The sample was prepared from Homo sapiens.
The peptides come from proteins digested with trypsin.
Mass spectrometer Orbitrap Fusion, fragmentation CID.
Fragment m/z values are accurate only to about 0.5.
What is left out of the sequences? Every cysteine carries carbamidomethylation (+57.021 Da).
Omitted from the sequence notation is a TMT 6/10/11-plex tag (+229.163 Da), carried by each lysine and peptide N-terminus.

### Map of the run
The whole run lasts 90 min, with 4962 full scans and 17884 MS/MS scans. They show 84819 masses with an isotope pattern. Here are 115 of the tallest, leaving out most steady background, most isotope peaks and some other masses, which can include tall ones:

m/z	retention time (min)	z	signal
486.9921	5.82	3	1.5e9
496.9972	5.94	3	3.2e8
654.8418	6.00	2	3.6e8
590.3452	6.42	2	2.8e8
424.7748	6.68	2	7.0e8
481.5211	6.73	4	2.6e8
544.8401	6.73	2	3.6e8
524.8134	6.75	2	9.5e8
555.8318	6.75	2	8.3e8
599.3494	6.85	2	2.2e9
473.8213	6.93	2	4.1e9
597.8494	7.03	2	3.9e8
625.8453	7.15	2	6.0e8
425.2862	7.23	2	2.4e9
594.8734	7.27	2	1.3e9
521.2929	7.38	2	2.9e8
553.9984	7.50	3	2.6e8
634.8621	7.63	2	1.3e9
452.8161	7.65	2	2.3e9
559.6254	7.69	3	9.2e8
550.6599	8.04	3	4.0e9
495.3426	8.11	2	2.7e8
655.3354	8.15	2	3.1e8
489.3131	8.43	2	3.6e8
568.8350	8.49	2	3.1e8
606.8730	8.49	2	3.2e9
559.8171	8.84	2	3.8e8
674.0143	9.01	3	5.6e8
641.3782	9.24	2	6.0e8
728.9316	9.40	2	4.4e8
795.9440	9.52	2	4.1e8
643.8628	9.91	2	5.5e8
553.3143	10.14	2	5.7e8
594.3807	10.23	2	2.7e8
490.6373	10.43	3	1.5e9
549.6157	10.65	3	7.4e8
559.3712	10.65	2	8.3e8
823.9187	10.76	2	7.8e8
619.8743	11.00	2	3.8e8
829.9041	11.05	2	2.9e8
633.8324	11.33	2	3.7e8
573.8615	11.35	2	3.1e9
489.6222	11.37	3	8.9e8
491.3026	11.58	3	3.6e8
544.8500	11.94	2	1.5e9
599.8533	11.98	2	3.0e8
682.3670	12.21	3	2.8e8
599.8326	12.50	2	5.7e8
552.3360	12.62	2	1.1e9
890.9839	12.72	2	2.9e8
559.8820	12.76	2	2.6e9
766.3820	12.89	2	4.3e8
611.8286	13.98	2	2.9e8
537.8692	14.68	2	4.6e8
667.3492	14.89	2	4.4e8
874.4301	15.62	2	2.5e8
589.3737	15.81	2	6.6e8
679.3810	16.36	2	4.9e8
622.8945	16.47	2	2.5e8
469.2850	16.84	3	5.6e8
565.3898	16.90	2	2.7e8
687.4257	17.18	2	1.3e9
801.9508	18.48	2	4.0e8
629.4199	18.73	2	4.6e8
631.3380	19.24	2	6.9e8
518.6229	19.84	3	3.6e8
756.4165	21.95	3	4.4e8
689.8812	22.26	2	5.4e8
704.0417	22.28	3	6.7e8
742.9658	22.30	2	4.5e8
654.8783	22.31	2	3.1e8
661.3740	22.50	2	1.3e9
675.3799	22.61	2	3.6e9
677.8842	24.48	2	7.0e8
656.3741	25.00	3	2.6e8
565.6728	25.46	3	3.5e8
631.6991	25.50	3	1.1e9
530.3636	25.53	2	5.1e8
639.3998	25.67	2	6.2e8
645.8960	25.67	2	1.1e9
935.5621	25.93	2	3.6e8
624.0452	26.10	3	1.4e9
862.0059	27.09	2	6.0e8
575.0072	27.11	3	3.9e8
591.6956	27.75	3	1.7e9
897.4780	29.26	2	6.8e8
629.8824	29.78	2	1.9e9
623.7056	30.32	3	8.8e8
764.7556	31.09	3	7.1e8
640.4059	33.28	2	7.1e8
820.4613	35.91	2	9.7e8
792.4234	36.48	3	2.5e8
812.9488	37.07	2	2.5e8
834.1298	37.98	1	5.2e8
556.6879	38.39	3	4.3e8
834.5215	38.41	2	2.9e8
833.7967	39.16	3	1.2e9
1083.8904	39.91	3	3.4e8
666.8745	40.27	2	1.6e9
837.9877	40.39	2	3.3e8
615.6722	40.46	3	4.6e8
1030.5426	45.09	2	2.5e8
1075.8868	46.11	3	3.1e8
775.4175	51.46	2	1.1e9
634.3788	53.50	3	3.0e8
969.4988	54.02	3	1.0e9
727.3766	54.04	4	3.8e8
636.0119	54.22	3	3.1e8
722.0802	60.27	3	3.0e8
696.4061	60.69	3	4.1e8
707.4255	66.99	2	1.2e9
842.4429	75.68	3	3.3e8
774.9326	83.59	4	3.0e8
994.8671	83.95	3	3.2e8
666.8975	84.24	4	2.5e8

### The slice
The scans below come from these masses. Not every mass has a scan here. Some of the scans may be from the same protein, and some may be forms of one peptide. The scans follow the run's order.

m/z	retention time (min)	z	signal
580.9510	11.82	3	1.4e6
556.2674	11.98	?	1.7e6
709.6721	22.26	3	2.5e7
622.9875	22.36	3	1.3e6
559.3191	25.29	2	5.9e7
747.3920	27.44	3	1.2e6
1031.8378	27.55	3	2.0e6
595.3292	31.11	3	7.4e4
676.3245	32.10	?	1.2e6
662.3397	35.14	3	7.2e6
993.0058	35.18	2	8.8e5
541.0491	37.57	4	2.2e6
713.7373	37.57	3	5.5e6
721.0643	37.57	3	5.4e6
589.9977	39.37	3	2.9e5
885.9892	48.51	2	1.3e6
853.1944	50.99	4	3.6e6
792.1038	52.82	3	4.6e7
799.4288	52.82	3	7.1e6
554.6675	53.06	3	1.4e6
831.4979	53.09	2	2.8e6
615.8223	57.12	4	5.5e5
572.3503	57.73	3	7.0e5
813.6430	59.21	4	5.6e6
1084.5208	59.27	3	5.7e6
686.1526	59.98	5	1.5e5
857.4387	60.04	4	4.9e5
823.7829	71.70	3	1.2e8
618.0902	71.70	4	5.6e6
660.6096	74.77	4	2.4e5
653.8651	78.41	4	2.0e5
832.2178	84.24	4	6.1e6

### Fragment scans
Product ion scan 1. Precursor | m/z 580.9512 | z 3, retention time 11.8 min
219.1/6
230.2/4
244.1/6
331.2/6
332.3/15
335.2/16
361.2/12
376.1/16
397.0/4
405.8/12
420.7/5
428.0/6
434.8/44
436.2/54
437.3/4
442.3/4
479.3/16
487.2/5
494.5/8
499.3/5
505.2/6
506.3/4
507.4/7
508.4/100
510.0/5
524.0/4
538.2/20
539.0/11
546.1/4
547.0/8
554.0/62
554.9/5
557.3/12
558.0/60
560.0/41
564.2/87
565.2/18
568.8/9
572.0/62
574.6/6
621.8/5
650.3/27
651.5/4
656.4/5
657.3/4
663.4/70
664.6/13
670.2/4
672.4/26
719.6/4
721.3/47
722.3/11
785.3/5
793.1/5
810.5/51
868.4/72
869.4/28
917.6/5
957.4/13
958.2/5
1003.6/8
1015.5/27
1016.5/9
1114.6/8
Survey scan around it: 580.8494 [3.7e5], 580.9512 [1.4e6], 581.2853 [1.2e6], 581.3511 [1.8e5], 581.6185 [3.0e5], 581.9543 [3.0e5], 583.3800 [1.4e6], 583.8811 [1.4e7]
Peptide: not identified

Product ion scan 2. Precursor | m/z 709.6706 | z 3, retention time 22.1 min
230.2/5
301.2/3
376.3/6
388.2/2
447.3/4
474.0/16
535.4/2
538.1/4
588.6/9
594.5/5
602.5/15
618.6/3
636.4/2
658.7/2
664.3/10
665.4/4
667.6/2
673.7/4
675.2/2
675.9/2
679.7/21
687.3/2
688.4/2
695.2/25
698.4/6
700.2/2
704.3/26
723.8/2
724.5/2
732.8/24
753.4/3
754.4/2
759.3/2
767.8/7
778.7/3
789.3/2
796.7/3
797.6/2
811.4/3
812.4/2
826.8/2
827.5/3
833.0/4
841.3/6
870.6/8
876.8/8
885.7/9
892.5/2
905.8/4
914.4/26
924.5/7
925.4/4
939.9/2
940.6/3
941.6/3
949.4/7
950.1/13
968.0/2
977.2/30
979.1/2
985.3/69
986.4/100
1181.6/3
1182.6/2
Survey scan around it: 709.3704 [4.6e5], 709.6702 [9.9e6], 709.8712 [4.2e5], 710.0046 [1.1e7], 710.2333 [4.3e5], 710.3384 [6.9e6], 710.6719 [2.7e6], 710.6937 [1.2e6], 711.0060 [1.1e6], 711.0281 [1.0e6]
Peptide: ASFENNCEIGCFAK plus a sodium ion in place of a proton (+21.982 Da), site not determined
How sure: fairly high, 90%
Close rivals: none
Identified fragments:
- 376.3: y1
- 447.3: y2
- 594.5: y3
- 811.4: y5
- 924.5: y6
- 732.8: y10^2
- 870.6: y12^2
- 914.4: y13^2
- 301.2: b1
- 388.2: b2
- 535.4: b3
- 664.3: b4
- 892.5: b6
- 602.5: b8^2
- 687.3: b10^2
- 665.4: b4 isotope
- 925.4: y6 isotope

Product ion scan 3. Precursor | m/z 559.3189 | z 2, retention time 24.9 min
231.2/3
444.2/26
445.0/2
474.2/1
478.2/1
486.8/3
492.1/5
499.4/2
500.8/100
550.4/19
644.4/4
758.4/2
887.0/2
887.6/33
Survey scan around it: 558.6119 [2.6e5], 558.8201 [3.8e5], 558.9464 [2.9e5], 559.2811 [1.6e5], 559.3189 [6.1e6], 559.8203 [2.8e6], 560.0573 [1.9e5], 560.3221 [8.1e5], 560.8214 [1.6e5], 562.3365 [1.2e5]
Peptide: EATINELV
How sure: fairly high, 85%
Close rivals: none
Identified fragments:
- 231.2: y2
- 474.2: y4
- 644.4: b4
- 758.4: b5
- 887.6: b6
- 550.4: precursor-18^2

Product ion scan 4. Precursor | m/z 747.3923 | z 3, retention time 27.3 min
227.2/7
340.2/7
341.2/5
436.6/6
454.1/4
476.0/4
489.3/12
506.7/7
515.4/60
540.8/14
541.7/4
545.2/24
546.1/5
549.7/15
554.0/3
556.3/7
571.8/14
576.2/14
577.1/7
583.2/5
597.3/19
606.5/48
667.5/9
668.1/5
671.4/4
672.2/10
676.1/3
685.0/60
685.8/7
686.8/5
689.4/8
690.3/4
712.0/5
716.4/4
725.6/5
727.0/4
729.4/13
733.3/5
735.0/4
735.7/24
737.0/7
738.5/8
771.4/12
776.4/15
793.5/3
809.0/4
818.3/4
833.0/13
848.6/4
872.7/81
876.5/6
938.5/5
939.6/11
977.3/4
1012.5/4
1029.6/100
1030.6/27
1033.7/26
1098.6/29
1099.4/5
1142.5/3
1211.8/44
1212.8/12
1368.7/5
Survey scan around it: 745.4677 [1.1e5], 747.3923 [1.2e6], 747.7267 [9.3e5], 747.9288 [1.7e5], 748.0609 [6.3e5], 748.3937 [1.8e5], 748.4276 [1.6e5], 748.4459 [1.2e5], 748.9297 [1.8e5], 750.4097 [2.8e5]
Peptide: SEVPETPEIPNELSSNIR
How sure: high, 99%
Close rivals: none
Identified fragments:
- 489.3: y4
- 576.2: y5
- 689.4: y6
- 818.3: y7
- 1029.6: y9
- 515.4: y9^2
- 1142.5: y10
- 571.8: y10^2
- 1368.7: y12
- 685.0: y12^2
- 735.7: y13^2
- 848.6: y15^2
- 545.2: b3
- 771.4: b5
- 872.7: b6
- 1098.6: b8
- 549.7: b8^2
- 1211.8: b9
- 606.5: b9^2
- 712.0: b11^2
- 776.4: b12^2
- 833.0: b13^2
- 876.5: b14^2
- 977.3: b16^2
- 1033.7: b17^2
- 671.4: y6-18
- 672.2: y6-17
- 1012.5: y9-17
- 597.3: b9-18^2
- 546.1: b3 isotope
- 577.1: y5 isotope
- 690.3: y6 isotope
- 1030.6: y9 isotope
- 1099.4: b8 isotope
- 1212.8: b9 isotope

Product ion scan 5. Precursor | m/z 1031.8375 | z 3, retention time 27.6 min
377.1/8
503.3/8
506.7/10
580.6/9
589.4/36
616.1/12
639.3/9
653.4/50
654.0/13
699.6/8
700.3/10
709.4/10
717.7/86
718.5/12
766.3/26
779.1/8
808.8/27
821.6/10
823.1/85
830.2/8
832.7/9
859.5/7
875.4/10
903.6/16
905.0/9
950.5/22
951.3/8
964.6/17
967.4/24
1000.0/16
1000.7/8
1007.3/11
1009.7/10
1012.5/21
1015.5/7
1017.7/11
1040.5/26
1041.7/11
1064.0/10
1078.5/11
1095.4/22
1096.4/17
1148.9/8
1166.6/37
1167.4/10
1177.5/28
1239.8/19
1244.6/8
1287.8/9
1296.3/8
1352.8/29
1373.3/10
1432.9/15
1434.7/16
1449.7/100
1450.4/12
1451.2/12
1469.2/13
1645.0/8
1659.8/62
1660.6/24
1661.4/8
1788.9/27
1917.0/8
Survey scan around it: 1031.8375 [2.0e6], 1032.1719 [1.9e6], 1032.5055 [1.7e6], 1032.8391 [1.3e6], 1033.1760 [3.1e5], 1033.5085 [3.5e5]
Peptide: CILTWHHQEPLPWAQSTGNQMSSR
How sure: high, 99%
Close rivals: none
Identified fragments:
- 779.1: y7
- 967.4: y9
- 1095.4: y10
- 1166.6: y11
- 1449.7: y13
- 1659.8: y15
- 830.2: y15^2
- 1788.9: y16
- 1917.0: y17
- 1239.8: y21^2
- 1296.3: y22^2
- 1352.8: y23^2
- 503.3: b2
- 903.6: b5
- 1040.5: b6
- 589.4: b7^2
- 653.4: b8^2
- 1434.7: b9
- 766.3: b10^2
- 1645.0: b11
- 823.1: b11^2
- 964.6: b13^2
- 1000.0: b14^2
- 1064.0: b15^2
- 1373.3: b21^2
- 1078.5: y10-17
- 699.6: b4-18
- 1148.9: b17-18^2
- 1451.2: b23-18^2
- 875.4: a5
- 717.7: b9^2 or b4
- 1177.5: b7 or b18-18^2
- 1096.4: y10 isotope
- 1167.4: y11 isotope

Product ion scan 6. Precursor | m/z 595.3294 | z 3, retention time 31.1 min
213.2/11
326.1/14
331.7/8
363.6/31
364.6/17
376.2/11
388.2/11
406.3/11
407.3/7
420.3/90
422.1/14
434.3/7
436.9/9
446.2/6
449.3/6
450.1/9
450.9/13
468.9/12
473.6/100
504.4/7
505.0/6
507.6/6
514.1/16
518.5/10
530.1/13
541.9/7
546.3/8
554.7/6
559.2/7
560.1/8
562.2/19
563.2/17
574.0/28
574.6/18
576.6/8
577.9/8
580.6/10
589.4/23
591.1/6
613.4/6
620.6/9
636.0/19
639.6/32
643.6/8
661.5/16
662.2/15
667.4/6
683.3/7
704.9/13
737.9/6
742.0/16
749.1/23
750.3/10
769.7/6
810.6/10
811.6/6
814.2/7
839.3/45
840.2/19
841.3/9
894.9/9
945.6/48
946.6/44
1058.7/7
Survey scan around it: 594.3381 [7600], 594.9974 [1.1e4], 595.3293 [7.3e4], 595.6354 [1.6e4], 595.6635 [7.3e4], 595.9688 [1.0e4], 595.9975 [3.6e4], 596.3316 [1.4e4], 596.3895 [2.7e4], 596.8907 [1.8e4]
Peptide: M[+15.9949]HPDIPVSVIFGAR
How sure: high, 99%
Close rivals: none
Identified fragments:
- 450.1: y4
- 563.2: y5
- 662.2: y6
- 331.7: y6^2
- 945.6: y9
- 473.6: y9^2
- 530.1: y10^2
- 636.0: y12^2
- 514.1: b2
- 363.6: b4^2
- 839.3: b5
- 420.3: b5^2
- 518.5: b7^2
- 562.2: b8^2
- 769.7: b12^2
- 589.4: precursor-18^3
- 840.2: b5 isotope

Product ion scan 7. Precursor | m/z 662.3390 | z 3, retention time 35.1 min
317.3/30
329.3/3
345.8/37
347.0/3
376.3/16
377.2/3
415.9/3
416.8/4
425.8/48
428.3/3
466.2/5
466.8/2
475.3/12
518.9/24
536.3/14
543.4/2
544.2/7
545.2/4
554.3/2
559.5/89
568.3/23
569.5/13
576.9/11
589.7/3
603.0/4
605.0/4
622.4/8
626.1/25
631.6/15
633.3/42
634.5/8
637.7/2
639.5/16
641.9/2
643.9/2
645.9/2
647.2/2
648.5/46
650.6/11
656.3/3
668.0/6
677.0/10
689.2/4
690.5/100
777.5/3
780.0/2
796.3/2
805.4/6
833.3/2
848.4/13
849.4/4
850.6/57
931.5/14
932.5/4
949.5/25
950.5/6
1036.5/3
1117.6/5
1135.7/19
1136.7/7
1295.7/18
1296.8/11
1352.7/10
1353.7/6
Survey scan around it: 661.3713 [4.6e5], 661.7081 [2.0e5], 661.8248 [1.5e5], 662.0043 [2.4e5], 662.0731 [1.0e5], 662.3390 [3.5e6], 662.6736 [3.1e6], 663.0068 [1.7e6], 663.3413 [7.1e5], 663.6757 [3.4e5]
Peptide: VVDFSATWCGPCK
How sure: high, 99%
Close rivals: none
Identified fragments:
- 376.3: y1
- 536.3: y2
- 633.3: y3
- 317.3: y3^2
- 850.6: y5
- 425.8: y5^2
- 1036.5: y6
- 518.9: y6^2
- 605.0: y8^2
- 329.3: b1
- 428.3: b2
- 543.4: b3
- 777.5: b5
- 848.4: b6
- 949.5: b7
- 475.3: b7^2
- 1135.7: b8
- 568.3: b8^2
- 1352.7: b10
- 677.0: b10^2
- 805.4: b12^2
- 415.9: b6-18^2
- 931.5: b7-18
- 1117.6: b8-18
- 559.5: b8-18^2
- 668.0: b10-18^2
- 345.8: y4^2 or b4^2
- 639.5: b9-18^2 or y9-18^2
- 648.5: y9^2 or b9^2
- 690.5: y4 or b4
- 1295.7: y9 or b9
- 377.2: y1 isotope
- 634.5: y3 isotope
- 849.4: b6 isotope
- 932.5: b7-18 isotope
- 950.5: b7 isotope
- 1136.7: b8 isotope
- 1353.7: b10 isotope

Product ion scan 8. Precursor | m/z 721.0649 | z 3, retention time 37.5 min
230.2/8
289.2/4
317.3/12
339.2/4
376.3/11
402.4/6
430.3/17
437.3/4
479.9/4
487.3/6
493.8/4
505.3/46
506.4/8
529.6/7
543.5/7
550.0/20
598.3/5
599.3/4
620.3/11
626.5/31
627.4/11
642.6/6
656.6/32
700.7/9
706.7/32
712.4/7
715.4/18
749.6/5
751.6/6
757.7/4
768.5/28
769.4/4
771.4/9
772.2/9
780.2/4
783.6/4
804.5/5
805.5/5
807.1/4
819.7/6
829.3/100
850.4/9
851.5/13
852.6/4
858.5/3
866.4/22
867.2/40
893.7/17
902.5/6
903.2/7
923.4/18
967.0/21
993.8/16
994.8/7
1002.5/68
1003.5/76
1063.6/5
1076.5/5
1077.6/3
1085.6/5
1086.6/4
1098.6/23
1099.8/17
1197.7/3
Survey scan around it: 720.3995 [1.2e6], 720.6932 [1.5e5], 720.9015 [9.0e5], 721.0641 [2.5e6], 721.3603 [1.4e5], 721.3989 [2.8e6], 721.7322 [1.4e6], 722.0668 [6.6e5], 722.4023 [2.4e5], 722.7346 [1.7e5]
Peptide: SLPVPQLVPETEDEK + a sodium ion in place of a proton (+21.982 Da) (site open)
How sure: fairly high, 90%
Close rivals: none
Identified fragments:
- 376.3: y1
- 505.3: y2
- 620.3: y3
- 850.4: y5
- 1098.6: y7
- 550.0: y7^2
- 1197.7: y8
- 768.5: y11^2
- 866.4: y13^2
- 923.4: y14^2
- 317.3: b1
- 430.3: b2
- 626.5: b4
- 851.5: b6
- 1063.6: b8
- 656.6: b10^2
- 706.7: b11^2
- 771.4: b12^2
- 829.3: b13^2
- 893.7: b14^2
- 487.3: y2-18
- 289.2: a1
- 402.4: a2
- 715.4: precursor-18^3
- 506.4: y2 isotope
- 627.4: b4 isotope
- 852.6: b6 isotope

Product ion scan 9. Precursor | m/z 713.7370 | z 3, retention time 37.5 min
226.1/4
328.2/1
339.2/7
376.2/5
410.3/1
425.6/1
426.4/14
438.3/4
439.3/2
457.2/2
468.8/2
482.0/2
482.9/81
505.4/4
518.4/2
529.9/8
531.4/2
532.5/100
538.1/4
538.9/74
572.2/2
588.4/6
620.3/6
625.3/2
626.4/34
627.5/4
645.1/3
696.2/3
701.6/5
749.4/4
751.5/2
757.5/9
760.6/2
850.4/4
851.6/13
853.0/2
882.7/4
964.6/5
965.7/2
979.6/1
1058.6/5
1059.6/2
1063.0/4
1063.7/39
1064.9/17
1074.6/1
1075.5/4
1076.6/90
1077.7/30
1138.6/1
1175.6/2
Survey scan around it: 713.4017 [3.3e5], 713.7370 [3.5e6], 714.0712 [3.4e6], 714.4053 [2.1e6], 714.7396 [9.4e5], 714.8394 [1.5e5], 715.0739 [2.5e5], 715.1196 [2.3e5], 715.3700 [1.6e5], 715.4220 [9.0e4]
Against scan 8, the neutral mass is about 21.98 Da lighter. The peaks in common include scan 8's b4, b6, b8, y1, y2, y3 and y5. Shifted by that mass, divided by the ion's charge: that scan's b11^2 to 696.2, b14^2 to 882.7, y7 to 1076.6, y7^2 to 538.9, y8 to 1175.6.
Peptide: SLPVPQLVPETEDEK
How sure: high, 99%
Close rivals: none
Identified fragments:
- 376.2: y1
- 505.4: y2
- 620.3: y3
- 749.4: y4
- 850.4: y5
- 1076.6: y7
- 538.9: y7^2
- 1175.6: y8
- 588.4: y8^2
- 645.1: y9^2
- 757.5: y11^2
- 626.4: b4
- 851.6: b6
- 426.4: b6^2
- 964.6: b7
- 482.9: b7^2
- 1063.7: b8
- 532.5: b8^2
- 696.2: b11^2
- 882.7: b14^2
- 1058.6: y7-18
- 529.9: y7-18^2
- 751.5: b12-18^2
- 627.5: b4 isotope
- 965.7: b7 isotope
- 1059.6: y7-18 isotope
- 1064.9: b8 isotope
- 1077.7: y7 isotope

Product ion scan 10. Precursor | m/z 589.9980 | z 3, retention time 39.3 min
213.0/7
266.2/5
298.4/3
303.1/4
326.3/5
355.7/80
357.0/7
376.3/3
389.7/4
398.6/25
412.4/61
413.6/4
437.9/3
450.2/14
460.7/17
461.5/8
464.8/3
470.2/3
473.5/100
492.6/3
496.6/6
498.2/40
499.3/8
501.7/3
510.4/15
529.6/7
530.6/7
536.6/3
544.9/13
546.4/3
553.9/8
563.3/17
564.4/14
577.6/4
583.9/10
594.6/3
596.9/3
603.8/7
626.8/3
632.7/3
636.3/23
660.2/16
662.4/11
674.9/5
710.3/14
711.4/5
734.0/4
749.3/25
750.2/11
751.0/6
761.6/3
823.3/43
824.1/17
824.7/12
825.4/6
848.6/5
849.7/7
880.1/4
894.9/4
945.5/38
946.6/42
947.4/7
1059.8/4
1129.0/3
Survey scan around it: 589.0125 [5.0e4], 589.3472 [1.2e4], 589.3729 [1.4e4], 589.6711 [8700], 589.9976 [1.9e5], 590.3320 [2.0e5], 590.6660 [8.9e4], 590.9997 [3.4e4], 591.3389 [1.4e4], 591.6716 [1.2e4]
Compared with scan 6, this peptide measures about 15.99 Da lighter. Shared peaks include scan 6's y4, y5, y6, y9, y9^2 and y12^2. Shifted by that mass, divided by the ion's charge: that scan's b2 to 498.2, b4^2 to 355.7, b5 to 823.3, b5^2 to 412.4, b7^2 to 510.4.
Peptide: MHPDIPVSVIFGAR
How sure: high, 99%
Close rivals: none
Identified fragments:
- 303.1: y3
- 450.2: y4
- 563.3: y5
- 662.4: y6
- 749.3: y7
- 945.5: y9
- 473.5: y9^2
- 636.3: y12^2
- 498.2: b2
- 710.3: b4
- 355.7: b4^2
- 823.3: b5
- 412.4: b5^2
- 460.7: b6^2
- 510.4: b7^2
- 553.9: b8^2
- 660.2: b10^2
- 544.9: b8-18^2
- 583.9: precursor-18^3
- 499.3: b2 isotope
- 711.4: b4 isotope
- 750.2: y7 isotope

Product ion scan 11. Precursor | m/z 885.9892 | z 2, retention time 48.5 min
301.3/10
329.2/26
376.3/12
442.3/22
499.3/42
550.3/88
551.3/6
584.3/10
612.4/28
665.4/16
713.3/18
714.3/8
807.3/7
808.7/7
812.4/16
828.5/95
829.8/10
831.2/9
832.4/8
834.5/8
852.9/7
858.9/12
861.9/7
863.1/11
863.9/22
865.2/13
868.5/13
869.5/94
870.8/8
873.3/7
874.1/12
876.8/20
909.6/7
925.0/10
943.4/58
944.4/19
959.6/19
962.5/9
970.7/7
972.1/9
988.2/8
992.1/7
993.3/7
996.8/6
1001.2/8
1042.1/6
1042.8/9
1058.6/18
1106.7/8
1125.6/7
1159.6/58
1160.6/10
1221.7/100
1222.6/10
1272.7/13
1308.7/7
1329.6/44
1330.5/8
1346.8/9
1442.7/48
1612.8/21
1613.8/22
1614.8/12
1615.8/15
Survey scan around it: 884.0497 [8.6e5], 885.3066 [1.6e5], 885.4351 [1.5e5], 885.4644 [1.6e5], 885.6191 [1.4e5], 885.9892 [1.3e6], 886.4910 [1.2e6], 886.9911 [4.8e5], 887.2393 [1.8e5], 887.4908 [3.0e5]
Peptide: VLGITDMFDSSK
How sure: high, 99%
Close rivals: none
Identified fragments:
- 376.3: y1
- 550.3: y3
- 665.4: y4
- 812.4: y5
- 943.4: y6
- 1058.6: y7
- 1159.6: y8
- 1272.7: y9
- 1329.6: y10
- 1442.7: y11
- 329.2: b1
- 442.3: b2
- 499.3: b3
- 612.4: b4
- 828.5: b6
- 959.6: b7
- 1106.7: b8
- 1221.7: b9
- 1308.7: b10
- 301.3: a1
- 584.3: a4
- 876.8: precursor-18^2
- 551.3: y3 isotope
- 944.4: y6 isotope
- 1160.6: y8 isotope
- 1222.6: b9 isotope
- 1330.5: y10 isotope

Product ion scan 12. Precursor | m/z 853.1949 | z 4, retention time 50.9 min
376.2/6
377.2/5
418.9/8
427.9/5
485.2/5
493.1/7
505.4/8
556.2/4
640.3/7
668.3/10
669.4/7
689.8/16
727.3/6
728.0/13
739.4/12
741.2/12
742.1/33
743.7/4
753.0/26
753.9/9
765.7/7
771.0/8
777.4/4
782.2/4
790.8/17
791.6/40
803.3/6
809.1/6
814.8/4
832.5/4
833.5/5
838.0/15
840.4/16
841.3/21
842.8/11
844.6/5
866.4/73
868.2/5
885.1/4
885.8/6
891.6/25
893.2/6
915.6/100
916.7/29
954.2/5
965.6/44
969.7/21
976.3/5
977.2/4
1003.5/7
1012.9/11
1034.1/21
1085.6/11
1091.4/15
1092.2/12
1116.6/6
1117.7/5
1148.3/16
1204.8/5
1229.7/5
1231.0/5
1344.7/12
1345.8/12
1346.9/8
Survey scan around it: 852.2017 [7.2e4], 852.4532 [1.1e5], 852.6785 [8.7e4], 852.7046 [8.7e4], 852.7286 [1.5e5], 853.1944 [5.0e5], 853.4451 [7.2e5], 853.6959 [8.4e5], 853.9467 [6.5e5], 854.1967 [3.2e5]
Peptide: no peptide assigned

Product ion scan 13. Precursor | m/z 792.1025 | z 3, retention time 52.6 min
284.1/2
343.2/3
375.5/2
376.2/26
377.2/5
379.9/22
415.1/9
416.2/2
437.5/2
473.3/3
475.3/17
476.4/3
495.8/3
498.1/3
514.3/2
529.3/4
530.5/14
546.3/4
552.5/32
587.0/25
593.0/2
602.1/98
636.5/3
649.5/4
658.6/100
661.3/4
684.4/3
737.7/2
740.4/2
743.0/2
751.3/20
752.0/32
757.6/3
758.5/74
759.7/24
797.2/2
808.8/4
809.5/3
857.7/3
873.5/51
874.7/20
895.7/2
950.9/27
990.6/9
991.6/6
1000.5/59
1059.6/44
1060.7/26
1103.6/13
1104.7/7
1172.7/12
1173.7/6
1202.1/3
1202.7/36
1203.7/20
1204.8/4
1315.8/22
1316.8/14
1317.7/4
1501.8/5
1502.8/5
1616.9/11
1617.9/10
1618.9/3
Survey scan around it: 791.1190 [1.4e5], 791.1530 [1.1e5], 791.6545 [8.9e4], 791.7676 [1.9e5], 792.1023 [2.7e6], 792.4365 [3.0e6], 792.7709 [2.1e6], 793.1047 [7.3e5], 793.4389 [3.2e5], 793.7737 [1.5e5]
Peptide: ISVGSDSDLVIWDPDAVK
How sure: high, 99%
Close rivals: none
Identified fragments:
- 376.2: y1
- 475.3: y2
- 546.3: y3
- 758.5: y5
- 379.9: y5^2
- 873.5: y6
- 1059.6: y7
- 530.5: y7^2
- 1172.7: y8
- 587.0: y8^2
- 636.5: y9^2
- 343.2: b1
- 990.6: b8
- 1103.6: b9
- 552.5: b9^2
- 1202.7: b10
- 602.1: b10^2
- 1315.8: b11
- 658.6: b11^2
- 1501.8: b12
- 751.3: b12^2
- 1616.9: b13
- 950.9: b16^2
- 1000.5: b17^2
- 740.4: y5-18
- 593.0: b10-18^2
- 649.5: b11-18^2
- 377.2: y1 isotope
- 476.4: y2 isotope
- 759.7: y5 isotope
- 874.7: y6 isotope
- 991.6: b8 isotope
- 1060.7: y7 isotope
- 1104.7: b9 isotope
- 1173.7: y8 isotope
- 1203.7: b10 isotope
- 1316.8: b11 isotope
- 1502.8: b12 isotope
- 1617.9: b13 isotope

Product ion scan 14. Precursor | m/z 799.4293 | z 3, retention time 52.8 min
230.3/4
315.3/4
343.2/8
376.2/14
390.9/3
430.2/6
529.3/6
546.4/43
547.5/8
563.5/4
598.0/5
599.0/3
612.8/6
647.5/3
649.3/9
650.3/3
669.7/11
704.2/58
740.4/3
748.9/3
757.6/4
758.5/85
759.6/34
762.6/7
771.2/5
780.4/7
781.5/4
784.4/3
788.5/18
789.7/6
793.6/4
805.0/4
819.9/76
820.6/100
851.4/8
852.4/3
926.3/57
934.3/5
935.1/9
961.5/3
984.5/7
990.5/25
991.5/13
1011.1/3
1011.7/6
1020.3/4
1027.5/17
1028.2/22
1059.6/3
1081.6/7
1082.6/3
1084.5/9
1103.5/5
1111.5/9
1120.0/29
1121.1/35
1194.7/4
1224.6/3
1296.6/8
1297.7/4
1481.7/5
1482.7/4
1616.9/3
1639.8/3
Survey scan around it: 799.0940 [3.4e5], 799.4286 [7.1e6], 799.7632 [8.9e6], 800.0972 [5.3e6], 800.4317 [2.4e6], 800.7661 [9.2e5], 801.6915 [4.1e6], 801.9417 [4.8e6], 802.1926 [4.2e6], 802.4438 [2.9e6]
Peptide: no confident match

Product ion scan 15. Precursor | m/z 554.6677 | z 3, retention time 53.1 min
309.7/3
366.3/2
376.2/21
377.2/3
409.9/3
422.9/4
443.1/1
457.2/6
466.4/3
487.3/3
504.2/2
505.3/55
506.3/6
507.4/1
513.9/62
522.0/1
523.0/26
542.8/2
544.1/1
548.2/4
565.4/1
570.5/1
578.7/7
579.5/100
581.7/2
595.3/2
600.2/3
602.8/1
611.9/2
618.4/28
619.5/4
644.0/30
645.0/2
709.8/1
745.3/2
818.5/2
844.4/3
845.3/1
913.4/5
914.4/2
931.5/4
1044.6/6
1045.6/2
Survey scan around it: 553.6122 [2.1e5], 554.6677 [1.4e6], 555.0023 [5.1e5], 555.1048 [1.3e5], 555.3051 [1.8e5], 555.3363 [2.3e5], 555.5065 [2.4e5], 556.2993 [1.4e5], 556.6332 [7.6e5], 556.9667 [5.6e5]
Peptide: SELWVSLIEK
How sure: high, 99%
Close rivals: none
Identified fragments:
- 376.2: y1
- 505.3: y2
- 618.4: y3
- 309.7: y3^2
- 818.5: y5
- 409.9: y5^2
- 745.3: b4
- 844.4: b5
- 422.9: b5^2
- 931.5: b6
- 466.4: b6^2
- 1044.6: b7
- 523.0: b7^2
- 579.5: b8^2
- 644.0: b9^2
- 487.3: y2-18
- 913.4: b6-18
- 457.2: b6-18^2
- 513.9: b7-18^2
- 377.2: y1 isotope
- 506.3: y2 isotope
- 619.5: y3 isotope
- 845.3: b5 isotope
- 914.4: b6-18 isotope
- 1045.6: b7 isotope

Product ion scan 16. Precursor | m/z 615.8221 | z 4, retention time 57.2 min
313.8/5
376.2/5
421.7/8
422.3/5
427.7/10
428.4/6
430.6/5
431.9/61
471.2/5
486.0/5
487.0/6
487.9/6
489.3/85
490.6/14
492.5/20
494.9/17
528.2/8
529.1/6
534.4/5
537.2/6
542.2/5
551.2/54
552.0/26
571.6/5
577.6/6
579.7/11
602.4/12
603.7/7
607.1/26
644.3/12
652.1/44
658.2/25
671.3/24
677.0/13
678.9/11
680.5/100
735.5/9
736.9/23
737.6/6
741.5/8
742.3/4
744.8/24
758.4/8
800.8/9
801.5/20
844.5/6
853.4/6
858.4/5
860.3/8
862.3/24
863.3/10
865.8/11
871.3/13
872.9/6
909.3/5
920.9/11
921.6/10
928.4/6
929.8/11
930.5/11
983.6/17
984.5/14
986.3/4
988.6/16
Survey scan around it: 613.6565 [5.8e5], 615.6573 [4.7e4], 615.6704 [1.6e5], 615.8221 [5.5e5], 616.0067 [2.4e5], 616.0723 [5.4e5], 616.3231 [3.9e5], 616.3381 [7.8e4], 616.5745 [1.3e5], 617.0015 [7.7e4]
Peptide: IATETDQIGSEIIEELGEQR
How sure: high, 99%
Close rivals: none
Identified fragments:
- 489.3: y4
- 602.4: y5
- 652.1: y11^2
- 680.5: y12^2
- 736.9: y13^2
- 988.6: b7
- 865.8: b14^2
- 678.9: b11-18^2
- 735.5: b12-18^2

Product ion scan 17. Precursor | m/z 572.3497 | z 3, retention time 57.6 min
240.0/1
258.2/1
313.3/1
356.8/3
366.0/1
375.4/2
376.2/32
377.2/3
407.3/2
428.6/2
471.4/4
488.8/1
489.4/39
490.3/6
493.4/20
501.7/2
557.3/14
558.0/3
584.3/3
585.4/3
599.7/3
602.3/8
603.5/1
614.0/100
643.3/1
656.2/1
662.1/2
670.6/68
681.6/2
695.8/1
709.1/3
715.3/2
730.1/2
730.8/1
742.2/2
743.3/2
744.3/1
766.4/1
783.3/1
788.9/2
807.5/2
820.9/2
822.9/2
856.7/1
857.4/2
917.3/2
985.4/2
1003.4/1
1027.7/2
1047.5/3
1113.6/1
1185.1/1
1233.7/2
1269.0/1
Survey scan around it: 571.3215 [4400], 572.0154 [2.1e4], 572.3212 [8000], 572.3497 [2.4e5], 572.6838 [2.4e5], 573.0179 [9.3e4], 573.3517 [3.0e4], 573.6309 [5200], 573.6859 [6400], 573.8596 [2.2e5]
Peptide: AELAELEQLIK
How sure: high, 99%
Close rivals: none
Identified fragments:
- 376.2: y1
- 489.4: y2
- 602.3: y3
- 743.3: b5
- 985.4: b7
- 493.4: b7^2
- 557.3: b8^2
- 614.0: b9^2
- 670.6: b10^2
- 584.3: y3-18
- 585.4: y3-17
- 715.3: a5
- 377.2: y1 isotope
- 490.3: y2 isotope
- 603.5: y3 isotope
- 744.3: b5 isotope

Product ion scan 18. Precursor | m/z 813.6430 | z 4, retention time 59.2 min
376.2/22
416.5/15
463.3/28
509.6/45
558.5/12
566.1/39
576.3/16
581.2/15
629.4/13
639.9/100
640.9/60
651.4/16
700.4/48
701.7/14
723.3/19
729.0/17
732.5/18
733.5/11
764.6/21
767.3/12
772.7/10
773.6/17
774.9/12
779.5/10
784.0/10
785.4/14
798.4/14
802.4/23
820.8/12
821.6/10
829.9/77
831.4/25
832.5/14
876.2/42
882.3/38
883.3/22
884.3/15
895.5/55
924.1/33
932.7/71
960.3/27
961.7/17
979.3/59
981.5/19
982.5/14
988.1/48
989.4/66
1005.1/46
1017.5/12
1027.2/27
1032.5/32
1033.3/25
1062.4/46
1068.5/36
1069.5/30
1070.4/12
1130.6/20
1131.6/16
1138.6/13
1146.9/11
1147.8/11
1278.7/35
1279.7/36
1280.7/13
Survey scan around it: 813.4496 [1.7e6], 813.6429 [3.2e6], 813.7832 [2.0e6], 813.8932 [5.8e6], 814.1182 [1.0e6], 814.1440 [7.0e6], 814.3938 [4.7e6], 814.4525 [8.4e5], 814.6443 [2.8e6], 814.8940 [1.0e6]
Peptide: EAQAAMEGLNGQDLMGQPISVDWCFVR
How sure: high, 99%
Close rivals: none
Identified fragments:
- 581.2: y4
- 767.3: y5
- 882.3: y6
- 981.5: y7
- 1068.5: y8
- 1278.7: y10
- 639.9: y10^2
- 732.5: y12^2
- 798.4: y13^2
- 1146.9: y20^2
- 629.4: b4
- 700.4: b5
- 831.4: b6
- 1017.5: b8
- 1130.6: b9
- 829.9: b14^2
- 1027.2: b18-18^2
- 832.5: b6 isotope
- 883.3: y6 isotope
- 982.5: y7 isotope
- 1069.5: y8 isotope
- 1131.6: b9 isotope

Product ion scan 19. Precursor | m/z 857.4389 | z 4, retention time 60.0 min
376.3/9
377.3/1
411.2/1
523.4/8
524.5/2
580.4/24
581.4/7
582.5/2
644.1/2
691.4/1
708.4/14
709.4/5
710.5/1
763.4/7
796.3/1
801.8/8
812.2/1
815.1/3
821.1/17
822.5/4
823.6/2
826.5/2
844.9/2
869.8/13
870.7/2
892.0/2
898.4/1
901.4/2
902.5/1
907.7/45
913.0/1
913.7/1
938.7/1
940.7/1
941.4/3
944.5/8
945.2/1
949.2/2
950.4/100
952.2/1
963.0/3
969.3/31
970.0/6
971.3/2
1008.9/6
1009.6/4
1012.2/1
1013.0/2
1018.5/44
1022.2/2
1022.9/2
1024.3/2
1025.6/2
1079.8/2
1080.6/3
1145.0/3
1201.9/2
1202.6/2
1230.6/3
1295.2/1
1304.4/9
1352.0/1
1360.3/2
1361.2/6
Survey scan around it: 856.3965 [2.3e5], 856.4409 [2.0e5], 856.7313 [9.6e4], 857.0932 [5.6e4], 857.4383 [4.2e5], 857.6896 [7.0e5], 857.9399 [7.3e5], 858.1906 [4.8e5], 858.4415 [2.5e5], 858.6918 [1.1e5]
Peptide: VFHPNIHIVSNYMDFNEDGFLQGFK
How sure: high, 99%
Close rivals: none
Identified fragments:
- 376.3: y1
- 523.4: y2
- 580.4: y3
- 708.4: y4
- 1025.6: y7
- 949.2: b14^2
- 1201.9: b18^2
- 869.8: b20^3
- 1360.3: b21^2
- 969.3: b23^3
- 377.3: y1 isotope
- 524.5: y2 isotope
- 581.4: y3 isotope
- 709.4: y4 isotope

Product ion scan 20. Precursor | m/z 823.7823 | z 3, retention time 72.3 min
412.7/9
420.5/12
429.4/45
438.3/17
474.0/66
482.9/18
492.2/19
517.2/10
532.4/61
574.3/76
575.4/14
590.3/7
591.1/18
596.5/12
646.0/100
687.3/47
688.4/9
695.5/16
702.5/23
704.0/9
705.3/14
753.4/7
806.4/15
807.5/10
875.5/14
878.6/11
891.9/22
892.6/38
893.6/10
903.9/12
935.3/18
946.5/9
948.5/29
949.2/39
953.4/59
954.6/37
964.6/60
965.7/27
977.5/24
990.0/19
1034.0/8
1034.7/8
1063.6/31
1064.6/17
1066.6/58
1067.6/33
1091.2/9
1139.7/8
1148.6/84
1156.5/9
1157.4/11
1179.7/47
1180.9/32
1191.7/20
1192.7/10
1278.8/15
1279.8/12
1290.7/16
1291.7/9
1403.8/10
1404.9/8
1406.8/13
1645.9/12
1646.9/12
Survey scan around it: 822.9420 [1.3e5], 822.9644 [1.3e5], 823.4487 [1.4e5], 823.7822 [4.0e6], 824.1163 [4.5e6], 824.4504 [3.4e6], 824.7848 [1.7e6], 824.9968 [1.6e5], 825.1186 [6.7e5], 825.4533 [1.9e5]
Peptide: FDVNTSAVQVLIEHIGNLDR
How sure: high, 99%
Close rivals: none
Identified fragments:
- 517.2: y4
- 574.3: y5
- 687.3: y6
- 412.7: y7^2
- 953.4: y8
- 1066.6: y9
- 1179.7: y10
- 590.3: y10^2
- 1278.8: y11
- 1406.8: y12
- 704.0: y12^2
- 753.4: y13^2
- 990.0: y18^2
- 492.2: b2
- 705.3: b4
- 806.4: b5
- 964.6: b7
- 482.9: b7^2
- 1063.6: b8
- 532.4: b8^2
- 1191.7: b9
- 596.5: b9^2
- 1290.7: b10
- 646.0: b10^2
- 1403.8: b11
- 702.5: b11^2
- 1645.9: b13
- 891.9: b14^2
- 948.5: b15^2
- 977.5: b16^2
- 1034.0: b17^2
- 1148.6: b19^2
- 875.5: b6-18
- 946.5: b7-18
- 575.4: y5 isotope
- 954.6: y8 isotope
- 965.7: b7 isotope
- 1064.6: b8 isotope
- 1067.6: y9 isotope
- 1180.9: y10 isotope
- 1192.7: b9 isotope
- 1279.8: y11 isotope
- 1291.7: b10 isotope
- 1404.9: b11 isotope
- 1646.9: b13 isotope

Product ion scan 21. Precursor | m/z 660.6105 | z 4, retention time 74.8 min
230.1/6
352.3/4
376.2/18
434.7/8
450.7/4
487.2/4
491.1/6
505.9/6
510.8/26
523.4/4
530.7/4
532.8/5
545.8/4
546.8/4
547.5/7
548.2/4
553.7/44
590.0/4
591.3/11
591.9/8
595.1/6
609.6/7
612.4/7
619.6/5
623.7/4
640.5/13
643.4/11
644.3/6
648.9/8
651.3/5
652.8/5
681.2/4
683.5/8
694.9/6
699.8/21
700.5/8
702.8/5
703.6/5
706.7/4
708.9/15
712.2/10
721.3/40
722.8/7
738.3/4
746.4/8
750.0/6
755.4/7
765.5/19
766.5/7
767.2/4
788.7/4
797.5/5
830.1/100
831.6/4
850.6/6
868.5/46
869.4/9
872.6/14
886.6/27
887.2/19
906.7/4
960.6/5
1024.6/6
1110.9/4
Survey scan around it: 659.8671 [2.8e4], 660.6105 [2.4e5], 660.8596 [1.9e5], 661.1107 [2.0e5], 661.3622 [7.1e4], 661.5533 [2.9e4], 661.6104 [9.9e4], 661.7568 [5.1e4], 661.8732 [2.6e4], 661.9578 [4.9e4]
Peptide: YHEQLSTQSLIELFES[-18.0106]FK
How sure: fairly high, 85%
Close rivals: none
Identified fragments:
- 376.2: y1
- 523.4: y2
- 721.3: y4
- 868.5: y5
- 712.2: y10^2
- 708.9: b10^2
- 765.5: b11^2
- 830.1: b12^2
- 886.6: b13^2
- 1024.6: b15^2
- 643.4: b9-18^2
- 699.8: b10-18^2
- 869.4: y5 isotope

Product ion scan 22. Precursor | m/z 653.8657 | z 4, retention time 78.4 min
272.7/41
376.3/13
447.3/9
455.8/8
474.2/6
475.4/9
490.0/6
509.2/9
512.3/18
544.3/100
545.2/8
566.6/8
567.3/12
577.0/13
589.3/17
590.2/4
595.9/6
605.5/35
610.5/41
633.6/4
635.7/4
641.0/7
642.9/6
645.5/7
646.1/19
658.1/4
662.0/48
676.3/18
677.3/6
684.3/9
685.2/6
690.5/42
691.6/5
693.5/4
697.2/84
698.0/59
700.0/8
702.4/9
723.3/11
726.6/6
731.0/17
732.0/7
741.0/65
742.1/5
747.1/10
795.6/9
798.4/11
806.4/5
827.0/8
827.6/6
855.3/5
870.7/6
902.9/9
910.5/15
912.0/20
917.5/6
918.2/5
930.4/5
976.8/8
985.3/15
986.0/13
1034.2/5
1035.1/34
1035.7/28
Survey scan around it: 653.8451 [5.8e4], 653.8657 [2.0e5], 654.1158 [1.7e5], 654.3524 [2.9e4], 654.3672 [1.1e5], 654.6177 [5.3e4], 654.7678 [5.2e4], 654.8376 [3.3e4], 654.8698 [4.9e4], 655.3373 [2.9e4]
Peptide: FFSEAVIEGLASDGGLFVPAK
How sure: high, 99%
Close rivals: none
Identified fragments:
- 376.3: y1
- 447.3: y2
- 544.3: y3
- 272.7: y3^2
- 509.2: y8^2
- 610.5: y10^2
- 646.1: y11^2
- 702.4: y12^2
- 731.0: y13^2
- 795.6: y14^2
- 910.5: b6
- 577.0: b8^2
- 605.5: b9^2
- 662.0: b10^2
- 697.2: b11^2
- 741.0: b12^2
- 798.4: b13^2
- 827.0: b14^2
- 912.0: b16^2
- 985.3: b17^2
- 1035.1: b18^2
- 545.2: y3 isotope

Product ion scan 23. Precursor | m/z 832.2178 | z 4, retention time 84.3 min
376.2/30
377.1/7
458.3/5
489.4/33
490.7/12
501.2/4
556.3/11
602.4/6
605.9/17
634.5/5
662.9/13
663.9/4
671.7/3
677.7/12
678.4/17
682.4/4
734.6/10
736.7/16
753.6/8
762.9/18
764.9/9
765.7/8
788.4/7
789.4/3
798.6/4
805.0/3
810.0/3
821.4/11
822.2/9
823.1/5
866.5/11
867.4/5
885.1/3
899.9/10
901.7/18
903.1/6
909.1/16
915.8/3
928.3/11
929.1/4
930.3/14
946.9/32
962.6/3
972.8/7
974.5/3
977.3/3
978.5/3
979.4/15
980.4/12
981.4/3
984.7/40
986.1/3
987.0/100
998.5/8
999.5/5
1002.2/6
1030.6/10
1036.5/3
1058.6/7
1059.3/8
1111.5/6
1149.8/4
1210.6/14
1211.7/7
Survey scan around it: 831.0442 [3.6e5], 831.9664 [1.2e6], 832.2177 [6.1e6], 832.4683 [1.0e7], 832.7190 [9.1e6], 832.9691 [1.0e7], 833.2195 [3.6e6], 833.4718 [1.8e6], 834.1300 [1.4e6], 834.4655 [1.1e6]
Peptide: DIPDGATVLVGGFGLCGIPENLIDALLK
How sure: high, 99%
Close rivals: none
Identified fragments:
- 376.2: y1
- 489.4: y2
- 602.4: y3
- 788.4: y5
- 734.6: y11^2
- 762.9: y12^2
- 899.9: y14^2
- 928.3: y15^2
- 1030.6: y17^2
- 1058.6: y18^2
- 458.3: b2
- 998.5: b8
- 1111.5: b9
- 1210.6: b10
- 605.9: b10^2
- 662.9: b12^2
- 764.9: b14^2
- 821.4: b15^2
- 930.3: b17^2
- 987.0: b18^2
- 901.7: y6 or b16^2
- 377.1: y1 isotope
- 789.4: y5 isotope
- 999.5: b8 isotope
- 1211.7: b10 isotope

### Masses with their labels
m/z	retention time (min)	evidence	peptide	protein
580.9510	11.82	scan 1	no label	-
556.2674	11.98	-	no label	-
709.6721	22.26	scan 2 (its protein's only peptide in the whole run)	ASFENNCEIGCFAK plus a sodium ion in place of a proton (+21.982 Da), site not determined	EIF6 (rests on one peptide)
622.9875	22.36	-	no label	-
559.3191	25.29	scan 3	EATINELV	TXN
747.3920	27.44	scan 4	SEVPETPEIPNELSSNIR	TRAF3IP1
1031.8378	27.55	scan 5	CILTWHHQEPLPWAQSTGNQMSSR	GPHN
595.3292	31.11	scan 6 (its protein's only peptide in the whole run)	M[+15.9949]HPDIPVSVIFGAR	ABHD5 (rests on one peptide)
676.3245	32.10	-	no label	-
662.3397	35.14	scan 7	VVDFSATWCGPCK	TXN
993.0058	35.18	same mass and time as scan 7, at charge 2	VVDFSATWCGPCK	TXN
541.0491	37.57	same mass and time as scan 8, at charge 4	SLPVPQLVPETEDEK and a sodium ion in place of a proton (+21.982 Da), position not fixed by the fragments	ACOT7
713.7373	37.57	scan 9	SLPVPQLVPETEDEK	ACOT7
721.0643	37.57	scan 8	SLPVPQLVPETEDEK plus a sodium ion in place of a proton (+21.982 Da), site not determined	ACOT7
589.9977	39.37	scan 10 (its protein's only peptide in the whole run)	MHPDIPVSVIFGAR	ABHD5 (rests on one peptide)
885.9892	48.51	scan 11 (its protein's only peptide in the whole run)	VLGITDMFDSSK	SERPINE2 (rests on one peptide)
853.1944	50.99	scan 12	no label	-
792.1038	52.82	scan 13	ISVGSDSDLVIWDPDAVK	DPYSL3
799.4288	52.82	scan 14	no label	-
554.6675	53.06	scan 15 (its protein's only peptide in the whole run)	SELWVSLIEK	CAPN7 (rests on one peptide)
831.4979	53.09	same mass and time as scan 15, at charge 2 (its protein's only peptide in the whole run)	SELWVSLIEK	CAPN7 (rests on one peptide)
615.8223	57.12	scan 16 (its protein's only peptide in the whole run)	IATETDQIGSEIIEELGEQR	VTI1B (rests on one peptide)
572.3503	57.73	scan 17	AELAELEQLIK	TRAF3IP1
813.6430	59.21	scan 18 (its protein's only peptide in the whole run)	EAQAAMEGLNGQDLMGQPISVDWCFVR	RBM8A (rests on one peptide)
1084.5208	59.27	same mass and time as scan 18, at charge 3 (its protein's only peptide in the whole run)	EAQAAMEGLNGQDLMGQPISVDWCFVR	RBM8A (rests on one peptide)
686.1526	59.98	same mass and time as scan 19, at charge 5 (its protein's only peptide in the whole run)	VFHPNIHIVSNYMDFNEDGFLQGFK	NT5C3B (rests on one peptide)
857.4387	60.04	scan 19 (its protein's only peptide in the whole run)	VFHPNIHIVSNYMDFNEDGFLQGFK	NT5C3B (rests on one peptide)
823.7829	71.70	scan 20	FDVNTSAVQVLIEHIGNLDR	CLTC
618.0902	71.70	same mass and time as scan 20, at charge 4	FDVNTSAVQVLIEHIGNLDR	CLTC
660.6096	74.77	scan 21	YHEQLSTQSLIELFES[-18.0106]FK	CLTC
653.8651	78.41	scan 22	FFSEAVIEGLASDGGLFVPAK	THNSL1
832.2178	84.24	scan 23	DIPDGATVLVGGFGLCGIPENLIDALLK	OXCT1

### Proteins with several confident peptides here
- Scans 3 and 7: 2 peptides of Thioredoxin (TXN, P10599). These scans cover residues 24-36 and 98-105 of its 105 residues.
- Scans 4 and 17: 2 peptides of TRAF3-interacting protein 1 (TRAF3IP1, Q8TDR0). These scans cover residues 439-456 and 648-658 of its 691 residues.
- Scans 20 and 21: 2 peptides of Clathrin heavy chain 1 (CLTC, Q00610). These scans cover residues 689-706 and 1075-1094 of its 1675 residues.